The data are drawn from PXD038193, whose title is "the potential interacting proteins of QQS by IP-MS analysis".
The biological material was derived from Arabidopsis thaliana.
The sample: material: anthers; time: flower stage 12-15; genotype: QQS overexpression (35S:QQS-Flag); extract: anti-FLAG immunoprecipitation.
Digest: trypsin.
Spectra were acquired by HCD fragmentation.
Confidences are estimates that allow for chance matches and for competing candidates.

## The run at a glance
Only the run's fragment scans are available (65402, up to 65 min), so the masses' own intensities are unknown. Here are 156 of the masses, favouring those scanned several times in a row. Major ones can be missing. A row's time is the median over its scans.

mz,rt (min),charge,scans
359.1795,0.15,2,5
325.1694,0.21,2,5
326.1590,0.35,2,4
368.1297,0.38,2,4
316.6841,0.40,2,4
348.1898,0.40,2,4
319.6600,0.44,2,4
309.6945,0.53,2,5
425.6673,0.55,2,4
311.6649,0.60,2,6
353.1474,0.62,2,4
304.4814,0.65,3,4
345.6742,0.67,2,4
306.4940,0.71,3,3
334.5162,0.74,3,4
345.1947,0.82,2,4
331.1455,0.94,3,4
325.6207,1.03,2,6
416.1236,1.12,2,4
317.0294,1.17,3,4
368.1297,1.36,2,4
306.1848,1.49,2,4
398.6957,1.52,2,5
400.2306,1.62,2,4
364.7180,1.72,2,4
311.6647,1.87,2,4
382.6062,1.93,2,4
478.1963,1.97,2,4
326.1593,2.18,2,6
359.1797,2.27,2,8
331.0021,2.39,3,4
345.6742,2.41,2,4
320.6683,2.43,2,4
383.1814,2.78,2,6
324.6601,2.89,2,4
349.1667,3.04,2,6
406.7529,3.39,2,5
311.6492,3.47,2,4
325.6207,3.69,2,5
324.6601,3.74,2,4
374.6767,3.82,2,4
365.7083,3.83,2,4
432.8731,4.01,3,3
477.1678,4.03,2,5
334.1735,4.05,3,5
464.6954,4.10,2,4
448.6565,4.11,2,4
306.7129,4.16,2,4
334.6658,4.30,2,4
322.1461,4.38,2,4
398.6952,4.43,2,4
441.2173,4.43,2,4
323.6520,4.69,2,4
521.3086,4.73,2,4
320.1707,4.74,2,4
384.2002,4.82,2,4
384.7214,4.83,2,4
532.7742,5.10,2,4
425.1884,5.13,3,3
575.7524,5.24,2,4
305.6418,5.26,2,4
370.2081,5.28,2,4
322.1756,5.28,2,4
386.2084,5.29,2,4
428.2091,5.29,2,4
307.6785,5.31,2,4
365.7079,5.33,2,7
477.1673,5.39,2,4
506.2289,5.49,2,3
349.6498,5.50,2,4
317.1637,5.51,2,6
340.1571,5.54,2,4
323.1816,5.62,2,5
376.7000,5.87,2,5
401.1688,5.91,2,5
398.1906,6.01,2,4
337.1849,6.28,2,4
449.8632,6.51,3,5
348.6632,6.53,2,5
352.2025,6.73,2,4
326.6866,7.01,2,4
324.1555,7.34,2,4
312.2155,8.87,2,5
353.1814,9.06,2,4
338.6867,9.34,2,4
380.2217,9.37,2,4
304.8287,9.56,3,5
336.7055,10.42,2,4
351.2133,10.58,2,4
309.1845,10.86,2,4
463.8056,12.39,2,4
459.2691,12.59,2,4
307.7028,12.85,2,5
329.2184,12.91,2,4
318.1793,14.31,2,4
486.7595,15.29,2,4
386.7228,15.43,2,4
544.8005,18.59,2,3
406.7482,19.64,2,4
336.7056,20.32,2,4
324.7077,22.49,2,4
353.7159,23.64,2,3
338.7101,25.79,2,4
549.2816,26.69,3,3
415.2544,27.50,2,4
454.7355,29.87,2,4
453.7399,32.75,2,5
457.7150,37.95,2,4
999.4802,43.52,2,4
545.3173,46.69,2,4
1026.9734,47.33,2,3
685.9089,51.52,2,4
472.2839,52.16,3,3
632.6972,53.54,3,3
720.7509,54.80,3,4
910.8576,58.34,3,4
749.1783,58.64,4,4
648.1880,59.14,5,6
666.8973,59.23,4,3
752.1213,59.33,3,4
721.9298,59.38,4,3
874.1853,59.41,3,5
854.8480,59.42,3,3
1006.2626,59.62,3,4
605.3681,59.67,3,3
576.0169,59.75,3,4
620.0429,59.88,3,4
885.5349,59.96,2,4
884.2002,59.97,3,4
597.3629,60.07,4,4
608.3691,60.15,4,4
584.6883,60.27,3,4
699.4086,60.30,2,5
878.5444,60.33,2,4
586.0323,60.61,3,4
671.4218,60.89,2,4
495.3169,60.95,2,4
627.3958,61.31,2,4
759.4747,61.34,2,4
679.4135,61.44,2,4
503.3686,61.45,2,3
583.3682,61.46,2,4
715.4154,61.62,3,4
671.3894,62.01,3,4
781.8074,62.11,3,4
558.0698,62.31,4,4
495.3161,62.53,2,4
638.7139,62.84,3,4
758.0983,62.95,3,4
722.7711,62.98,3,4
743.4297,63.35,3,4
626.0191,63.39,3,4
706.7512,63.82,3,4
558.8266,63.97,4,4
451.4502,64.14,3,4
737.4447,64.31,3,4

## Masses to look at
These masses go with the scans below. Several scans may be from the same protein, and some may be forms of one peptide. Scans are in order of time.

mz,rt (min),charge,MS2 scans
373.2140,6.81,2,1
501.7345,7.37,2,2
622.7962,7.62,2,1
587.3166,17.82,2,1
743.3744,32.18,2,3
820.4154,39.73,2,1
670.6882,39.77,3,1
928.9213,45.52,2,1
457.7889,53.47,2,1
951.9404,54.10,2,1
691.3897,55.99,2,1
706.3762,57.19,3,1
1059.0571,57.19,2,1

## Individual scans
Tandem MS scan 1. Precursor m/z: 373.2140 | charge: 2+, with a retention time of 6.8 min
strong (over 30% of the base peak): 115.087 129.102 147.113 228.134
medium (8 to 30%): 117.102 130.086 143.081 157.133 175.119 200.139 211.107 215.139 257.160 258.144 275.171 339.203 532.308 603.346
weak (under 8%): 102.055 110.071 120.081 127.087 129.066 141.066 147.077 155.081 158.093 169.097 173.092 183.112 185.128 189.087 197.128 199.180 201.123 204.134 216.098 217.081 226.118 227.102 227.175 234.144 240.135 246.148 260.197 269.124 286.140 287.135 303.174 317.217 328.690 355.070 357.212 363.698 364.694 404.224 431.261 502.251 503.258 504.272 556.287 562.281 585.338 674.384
Fragment annotation: y1 +K (147.113); y2 +G (204.134); y3 +L (317.217); y4 +N (431.261); y5 +T (532.308); y6 +A (603.346); y7 +A (674.384); b2 +AA (143.081); y1-18 (129.102); y1-17 (130.086); y5-17^2 (258.144); y6-18 (585.338); y7-18^2 (328.690); a2 (115.087); internal-ATN-18 (269.124); internal-ATN (287.135)
Proposed sequence: AAATNLGK, probability 99%

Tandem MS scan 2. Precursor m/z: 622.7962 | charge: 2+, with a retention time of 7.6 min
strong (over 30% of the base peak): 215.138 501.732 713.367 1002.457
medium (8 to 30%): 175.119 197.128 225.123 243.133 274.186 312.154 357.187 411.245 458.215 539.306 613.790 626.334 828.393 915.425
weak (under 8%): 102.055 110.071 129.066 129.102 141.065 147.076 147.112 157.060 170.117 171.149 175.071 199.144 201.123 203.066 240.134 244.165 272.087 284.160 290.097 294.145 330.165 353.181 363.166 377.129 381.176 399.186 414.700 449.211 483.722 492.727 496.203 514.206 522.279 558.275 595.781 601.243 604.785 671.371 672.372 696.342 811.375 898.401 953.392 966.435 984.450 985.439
Fragment annotation: y1 +R (175.119); y2 +V (274.186); y3 +H (411.245); y4 +Q (539.306); y5 +S (626.334); y6 +S (713.367); y6^2 (357.187); y7 +D (828.393); y7^2 (414.700); y8 +S (915.425); y8^2 (458.215); y9 +S (1002.457); y9^2 (501.732); y10^2 +L (558.275); b2 +EL (243.133); b3 +S (330.165); y4-17 (522.279); y6-17 (696.342); y8-17 (898.401); y8-18^2 (449.211); y9-18 (984.450); y9-17 (985.439); y9-18^2 (492.727); b2-18 (225.123); b3-18 (312.154); b4-18 (399.186); b6-18 (601.243); b9-18 (953.392); a1 (102.055); a2 (215.138); precursor-18^2 (613.790); internal-SS-28 (147.076); internal-SS-18 (157.060); internal-SS (175.071); internal-LS (201.123); internal-SD (203.066); internal-SSD-18 (272.087); internal-SSD (290.097); internal-SSDS (377.129); imm. H (110.071)
Proposed sequence: ELSSDSSQHVR, probability 99%

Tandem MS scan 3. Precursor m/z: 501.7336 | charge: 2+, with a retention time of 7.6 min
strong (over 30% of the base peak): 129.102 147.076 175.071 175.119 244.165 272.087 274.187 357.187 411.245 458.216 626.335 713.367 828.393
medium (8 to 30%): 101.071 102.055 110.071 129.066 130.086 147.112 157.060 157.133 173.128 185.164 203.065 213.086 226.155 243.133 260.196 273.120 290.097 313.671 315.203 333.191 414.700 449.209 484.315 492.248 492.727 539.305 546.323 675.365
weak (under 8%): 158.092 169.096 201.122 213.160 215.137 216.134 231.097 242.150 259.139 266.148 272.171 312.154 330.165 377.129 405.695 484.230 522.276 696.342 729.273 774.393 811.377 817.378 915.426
Relative to scan 2, the neutral mass is about 242.13 Da lighter. Shared peaks include that scan's y4, y5, y6, y6^2, y7, y7^2, y8 and y8^2.
Fragment annotation: y1 +R (175.119); y2 +V (274.187); y3 +H (411.245); y4 +Q (539.305); y5 +S (626.335); y5^2 (313.671); y6 +S (713.367); y6^2 (357.187); y7 +D (828.393); y7^2 (414.700); y8 +S (915.426); y8^2 (458.216); b2 +SS (175.071); b3 +D (290.097); b4 +S (377.129); b7 +SQH (729.273); y1-17 (158.092); y4-17 (522.276); y6-17 (696.342); y7-18^2 (405.695); y8-18^2 (449.209); b2-18 (157.060); b3-18 (272.087); a2 (147.076); precursor-18^2 (492.727); internal-SD (203.065); imm. Q (101.071); imm. H (110.071)
Proposed sequence: SSDSSQHVR, probability 99%

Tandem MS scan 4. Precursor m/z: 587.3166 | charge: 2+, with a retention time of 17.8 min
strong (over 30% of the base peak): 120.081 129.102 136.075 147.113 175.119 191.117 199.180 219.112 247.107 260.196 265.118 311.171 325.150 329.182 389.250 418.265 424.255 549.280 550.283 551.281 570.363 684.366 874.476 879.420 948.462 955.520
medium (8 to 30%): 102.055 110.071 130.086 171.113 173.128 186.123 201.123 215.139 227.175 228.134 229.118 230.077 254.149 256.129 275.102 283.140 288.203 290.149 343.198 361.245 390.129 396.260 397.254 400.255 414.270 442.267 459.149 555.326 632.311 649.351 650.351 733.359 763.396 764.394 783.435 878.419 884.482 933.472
Fragment annotation: y1 +K (147.113); y2 +L (260.196); y3 +H (397.254); y5 +SA (555.326); y6 +E (684.366); y7 +V (783.435); y8 +T (884.482); y9 +A (955.520); b2 +FA (219.112); b3 +A (290.149); y1-18 (129.102); y1-17 (130.086); a2 (191.117); internal-AATV (343.198); imm. E (102.055); imm. H (110.071); imm. F (120.081)
Proposed sequence: FAATVESAHLK, probability 99%

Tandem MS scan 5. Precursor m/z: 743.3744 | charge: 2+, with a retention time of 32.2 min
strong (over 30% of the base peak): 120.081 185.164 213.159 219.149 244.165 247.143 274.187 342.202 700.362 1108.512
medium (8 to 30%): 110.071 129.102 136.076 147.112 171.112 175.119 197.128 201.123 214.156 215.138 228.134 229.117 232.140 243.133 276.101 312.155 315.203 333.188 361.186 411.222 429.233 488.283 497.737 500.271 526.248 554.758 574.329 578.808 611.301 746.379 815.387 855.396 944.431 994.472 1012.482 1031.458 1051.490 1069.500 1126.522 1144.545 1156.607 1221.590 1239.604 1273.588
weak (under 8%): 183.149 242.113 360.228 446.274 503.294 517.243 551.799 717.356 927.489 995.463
Fragment annotation: y1 +R (175.119); y2 +V (274.187); y4 +VD (488.283); y6 +PD (700.362); y7 +D (815.387); y8 +E (944.431); y9 +S (1031.458); y10 +L (1144.545); y11 +E (1273.588); b2 +LV (213.159); b3 +E (342.202); a2 (185.164); internal-PDV (312.155); internal-VELS (429.233); internal-PDVDV (526.248)
Proposed sequence: LVELSEDPDVDVR, probability 99%

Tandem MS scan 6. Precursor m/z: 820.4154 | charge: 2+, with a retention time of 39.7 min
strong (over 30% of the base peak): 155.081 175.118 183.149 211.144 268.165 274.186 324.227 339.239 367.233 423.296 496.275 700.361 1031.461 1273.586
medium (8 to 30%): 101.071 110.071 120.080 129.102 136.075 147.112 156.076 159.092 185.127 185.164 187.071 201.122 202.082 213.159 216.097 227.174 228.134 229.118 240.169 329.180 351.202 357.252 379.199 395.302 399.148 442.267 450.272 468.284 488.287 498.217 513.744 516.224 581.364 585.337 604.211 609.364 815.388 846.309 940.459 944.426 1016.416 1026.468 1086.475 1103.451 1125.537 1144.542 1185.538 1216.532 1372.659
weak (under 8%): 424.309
Relative to scan 5, the neutral mass is about 154.08 Da heavier. Recurring here: scan 5's y1, y2, y6, y7, y8, y9, y10 and y11. Shifted by that mass: that scan's b2 to 367.233 (b4 here), b3 to 496.275 (b5 here).
Fragment annotation: y1 +R (175.118); y2 +V (274.186); y6 (700.361); y7 +D (815.388); y8 +E (944.426); y9 +S (1031.461); y10 +L (1144.542); y11 +E (1273.586); y12 +V (1372.659); b2 +PG (155.081); b3 +L (268.165); b4 +V (367.233); b5 +E (496.275); b6 +L (609.364); b9 +SED (940.459); a3 (240.169); a4 (339.239); a5 (468.284); a6 (581.364); internal-LV-28 (185.164); internal-LS (201.122); internal-LV (213.159); internal-VE (229.118)
Proposed sequence: PGLVELSEDPDVDVR, probability 99%

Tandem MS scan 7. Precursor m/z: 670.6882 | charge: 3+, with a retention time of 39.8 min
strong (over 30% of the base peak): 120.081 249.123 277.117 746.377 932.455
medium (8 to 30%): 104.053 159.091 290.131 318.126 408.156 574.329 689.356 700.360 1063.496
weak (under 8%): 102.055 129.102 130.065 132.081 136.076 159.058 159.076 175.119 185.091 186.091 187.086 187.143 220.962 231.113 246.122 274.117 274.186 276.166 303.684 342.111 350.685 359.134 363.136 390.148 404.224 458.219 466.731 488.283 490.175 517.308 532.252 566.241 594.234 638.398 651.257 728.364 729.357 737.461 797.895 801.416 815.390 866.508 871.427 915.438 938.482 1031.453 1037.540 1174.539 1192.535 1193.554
Relative to scan 6, this peptide measures about 370.23 Da heavier. Shared peaks include that scan's y1, y2, y6, y7 and y9. Moved by the same mass: scan 6's b3 to 638.398 (b6 here), b4 to 737.461 (b7 here), b5 to 866.508 (b8 here).
Fragment annotation: y1 +R (175.119); y2 +V (274.186); y4 +VD (488.283); y6 +PD (700.360); y6^2 (350.685); y7 +D (815.390); y9 +SE (1031.453); b6 (638.398); b7 +V (737.461); b8 +E (866.508); a2 (187.143); imm. E (102.055)
Proposed sequence: TIRPGLVELSEDPDVDVR, probability 90%
Probable co-eluting peptide: FEMWGDGLQTR, charge 2, m/z 670.31; its peaks: y2 (276.166); b2 (277.117); y3 (404.224); b3 (408.156); y4 (517.308); y5 (574.329); b4 (594.234); b5 (651.257); y6 (689.356); y7 (746.377); y8 (932.455); y9 (1063.496); y10 (1192.535)

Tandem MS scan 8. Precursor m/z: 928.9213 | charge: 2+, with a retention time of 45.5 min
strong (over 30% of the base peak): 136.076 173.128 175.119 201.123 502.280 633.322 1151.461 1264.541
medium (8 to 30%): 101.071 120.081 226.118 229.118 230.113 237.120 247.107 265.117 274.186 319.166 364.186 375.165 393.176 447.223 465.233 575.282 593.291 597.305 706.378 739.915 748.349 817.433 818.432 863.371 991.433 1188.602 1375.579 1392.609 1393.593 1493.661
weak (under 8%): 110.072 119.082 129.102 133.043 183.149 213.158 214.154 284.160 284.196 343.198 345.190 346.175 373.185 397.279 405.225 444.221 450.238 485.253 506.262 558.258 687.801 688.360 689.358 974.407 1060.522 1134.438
Fragment annotation: y1 +R (175.119); y2 +V (274.186); y3 +M (405.225); y4 +P (502.280); y5 +M (633.322); y6 +D (748.349); y7 +D (863.371); y8 +Q (991.433); y9 +C(cam) (1151.461); y10 +L (1264.541); y11 +Q (1392.609); y12 +T (1493.661); b2 +SL (201.123); b3 +Y (364.186); b4 +T (465.233); b5 +Q (593.291); b6 +L (706.378); y4-17 (485.253); y8-17 (974.407); y9-17 (1134.438); y11-17 (1375.579); y11-18^2 (687.801); b3-18 (346.175); b4-18 (447.223); b5-18 (575.282); b6-18 (688.360); a2 (173.128); internal-TQ (230.113); internal-YT-18 (247.107); internal-YT (265.117); internal-TQL (343.198); internal-YTQ-18 (375.165); internal-YTQ (393.176); internal-LYTQ (506.262); imm. Q (101.071); imm. C(cam) (133.043); imm. Y (136.076)
Proposed sequence: SLYTQLC(cam)QDDMPMVR, probability 99%

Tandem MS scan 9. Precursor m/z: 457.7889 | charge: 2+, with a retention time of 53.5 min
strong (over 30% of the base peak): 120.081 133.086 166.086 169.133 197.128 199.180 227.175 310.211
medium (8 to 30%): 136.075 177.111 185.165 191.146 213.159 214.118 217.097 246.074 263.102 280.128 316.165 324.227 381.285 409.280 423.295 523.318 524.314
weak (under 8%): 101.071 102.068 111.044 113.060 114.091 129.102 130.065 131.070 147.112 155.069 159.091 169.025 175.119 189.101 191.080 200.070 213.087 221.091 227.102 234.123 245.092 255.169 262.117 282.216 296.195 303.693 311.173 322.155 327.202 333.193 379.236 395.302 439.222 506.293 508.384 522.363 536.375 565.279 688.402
Fragment annotation: y1 +F (166.086); y2 +N (280.128); y6 (688.402); b2 +IL (227.175); b3 +P (324.227); b4 +V (423.295); b5 +I (536.375); y2-18 (262.117); y2-17 (263.102); a2 (199.180); a4 (395.302); a5 (508.384); internal-LPV (310.211); internal-IVN (327.202); internal-PVIV (409.280); internal-PVIVN (523.318); imm. F (120.081)
Proposed sequence: ILPVIVNF, probability 99%

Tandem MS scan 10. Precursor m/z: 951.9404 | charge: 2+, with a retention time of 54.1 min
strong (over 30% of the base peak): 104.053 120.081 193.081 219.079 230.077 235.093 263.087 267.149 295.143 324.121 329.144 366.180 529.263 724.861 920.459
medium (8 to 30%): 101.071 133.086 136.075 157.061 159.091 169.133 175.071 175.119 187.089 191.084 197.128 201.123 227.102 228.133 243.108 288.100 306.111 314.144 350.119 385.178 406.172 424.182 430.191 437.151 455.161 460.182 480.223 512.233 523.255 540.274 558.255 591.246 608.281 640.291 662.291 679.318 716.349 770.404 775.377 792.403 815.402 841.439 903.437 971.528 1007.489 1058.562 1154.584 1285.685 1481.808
Fragment annotation: y2 +SS (193.081); y3 +M (324.121); y4 +M (455.161); b2 +FF (295.143); b3 +A (366.180); b4 +N (480.223); b5 +Q (608.281); b6 +A (679.318); b7 +L (792.403); b8 +Q (920.459); b9 +S (1007.489); y2-18 (175.071); y3-18 (306.111); y4-18 (437.151); b6-17 (662.291); b7-17 (775.377); b8-17 (903.437); a2 (267.149); internal-MS-28 (191.084); internal-SI (201.123); internal-MS (219.079); internal-DN (230.077); internal-MM-28 (235.093); internal-NQ (243.108); internal-MM (263.087); internal-ANQ (314.144); internal-DNV (329.144); internal-MMS (350.119); internal-SIDN (430.191); internal-DNVM (460.182); imm. Q (101.071); imm. M (104.053); imm. F (120.081)
Proposed sequence: FFANQALQSIDNVMMSS, probability 99%

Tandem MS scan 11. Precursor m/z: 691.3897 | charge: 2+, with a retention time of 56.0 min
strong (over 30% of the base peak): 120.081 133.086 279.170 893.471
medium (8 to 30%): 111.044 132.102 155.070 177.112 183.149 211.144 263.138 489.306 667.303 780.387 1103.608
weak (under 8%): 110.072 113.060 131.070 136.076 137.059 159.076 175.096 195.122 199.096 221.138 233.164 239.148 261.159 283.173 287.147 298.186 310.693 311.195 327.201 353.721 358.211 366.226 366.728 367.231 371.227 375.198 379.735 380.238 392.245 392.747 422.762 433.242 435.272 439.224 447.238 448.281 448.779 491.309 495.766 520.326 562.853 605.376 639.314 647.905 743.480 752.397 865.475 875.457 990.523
Fragment annotation: y1 +L (132.102); y2 +F (279.170); y4 +PI (489.306); b6 (667.303); b7 +L (780.387); b8 +L (893.471); b8^2 (447.238); b9 +P (990.523); b9^2 (495.766); b10 +I (1103.608); y2-18 (261.159); b8-18 (875.457); a2 (159.076); a7 (752.397); a8 (865.475); internal-LP-28 (183.149); internal-LP (211.144); internal-PIF (358.211); imm. H (110.072); imm. F (120.081)
Proposed sequence: DATIEHLLPIFL, probability 98%

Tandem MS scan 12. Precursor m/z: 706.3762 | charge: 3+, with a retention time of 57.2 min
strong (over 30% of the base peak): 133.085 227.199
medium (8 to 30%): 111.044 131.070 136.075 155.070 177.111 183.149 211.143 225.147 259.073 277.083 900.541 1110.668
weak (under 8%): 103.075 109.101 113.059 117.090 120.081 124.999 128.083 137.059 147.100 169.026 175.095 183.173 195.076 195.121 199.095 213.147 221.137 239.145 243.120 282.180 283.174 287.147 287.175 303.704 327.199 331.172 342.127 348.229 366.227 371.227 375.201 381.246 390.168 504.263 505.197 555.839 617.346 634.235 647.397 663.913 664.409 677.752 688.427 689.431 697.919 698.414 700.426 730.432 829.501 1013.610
Fragment annotation: y3^2 +ELK (195.121); y4 +D (504.263); y5 +I (617.346); y6 +L (730.432); y7 +V (829.501); y8 +A (900.541); y9 +I (1013.610); y10 +P (1110.668); y10^2 (555.839); b2 +(ac)-SM(ox) (277.083); b3 +I (390.168); b4 +D (505.197); b5 +E (634.235); y3-18 (371.227); b2-18 (259.073); internal-PIA (282.180); internal-DEP (342.127); internal-PIAV (381.246); imm. Y (136.075)
Proposed sequence: (ac)-SM(ox)IDEPLYPIAVLIDELK, probability 99%

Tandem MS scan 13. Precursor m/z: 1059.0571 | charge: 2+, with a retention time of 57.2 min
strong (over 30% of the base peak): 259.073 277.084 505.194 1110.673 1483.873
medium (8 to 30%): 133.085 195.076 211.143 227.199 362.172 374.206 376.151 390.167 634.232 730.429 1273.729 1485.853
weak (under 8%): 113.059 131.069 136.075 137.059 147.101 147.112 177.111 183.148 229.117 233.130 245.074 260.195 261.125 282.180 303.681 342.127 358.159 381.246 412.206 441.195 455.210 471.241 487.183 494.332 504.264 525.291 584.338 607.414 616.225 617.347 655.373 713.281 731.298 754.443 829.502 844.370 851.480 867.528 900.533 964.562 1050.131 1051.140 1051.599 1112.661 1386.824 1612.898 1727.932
The same neutral mass as scan 12, in a different charge state and at about the same time. Shared peaks include that scan's b4, b5, y4, y5, y6, y7, y8 and y10.
Fragment annotation: y1 +K (147.112); y2 +L (260.195); y4 +DE (504.264); y5 +I (617.347); y6 +L (730.429); y7 +V (829.502); y8 +A (900.533); y10 +PI (1110.673); y11 +Y (1273.729); y12 +L (1386.824); y13 +P (1483.873); y14 +E (1612.898); y15 +D (1727.932); b2 +(ac)-SM(ox) (277.084); b3 +I (390.167); b4 +D (505.194); b5 +E (634.232); b6 +P (731.298); b7 +L (844.370); b2-18 (259.073); b4-64 (441.195); b4-18 (487.183); b5-18 (616.225); b6-18 (713.281); a3 (362.172); internal-PL-28 (183.148); internal-PL (211.143); internal-ID (229.117); internal-M(ox)I-28 (233.130); internal-DE (245.074); internal-M(ox)I (261.125); internal-PIA (282.180); internal-DEP (342.127); internal-IDE (358.159); internal-PLY (374.206); internal-M(ox)ID (376.151); internal-PIAV (381.246); internal-IDEP (455.210); internal-LIDE (471.241); internal-PIAVL (494.332); internal-PLYPI (584.338); internal-PIAVLI (607.414); internal-PLYPIA (655.373); imm. Y (136.075)
Proposed sequence: (ac)-SM(ox)IDEPLYPIAVLIDELK, probability 99%

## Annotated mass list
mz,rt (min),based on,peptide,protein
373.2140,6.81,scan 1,AAATNLGK,PP2AA2 (or a close relative)
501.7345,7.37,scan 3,SSDSSQHVR,PP2AA2 (or a close relative)
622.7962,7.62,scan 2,ELSSDSSQHVR,PP2AA2 (or a close relative)
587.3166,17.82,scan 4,FAATVESAHLK,PP2AA2
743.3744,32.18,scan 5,LVELSEDPDVDVR,PP2AA2 (or a close relative)
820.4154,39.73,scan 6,PGLVELSEDPDVDVR,PP2AA2
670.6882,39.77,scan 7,TIRPGLVELSEDPDVDVR,PP2AA2
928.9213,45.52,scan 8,SLYTQLC(cam)QDDMPMVR,PP2AA2
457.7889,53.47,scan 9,ILPVIVNF,PP2AA2 (or a close relative)
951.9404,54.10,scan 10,FFANQALQSIDNVMMSS,PP2AA2
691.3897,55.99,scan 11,DATIEHLLPIFL,PP2AA2 (or a close relative)
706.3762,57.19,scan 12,(ac)-SM(ox)IDEPLYPIAVLIDELK,PP2AA2
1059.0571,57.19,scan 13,(ac)-SM(ox)IDEPLYPIAVLIDELK,PP2AA2

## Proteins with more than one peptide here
- Scans 1, 2, 3, 4, 5, 6, 7, 8, 9, 10, 11, 12 and 13: 12 peptides of Serine/threonine-protein phosphatase 2A 65 kDa regulatory subunit A beta isoform (PP2AA2, Q38950). These scans cover residues 2-19, 166-180, 182-200, 242-249, 326-336, 353-364 and 553-587 of its 587 residues. 6 of the peptides could also come from a close relative.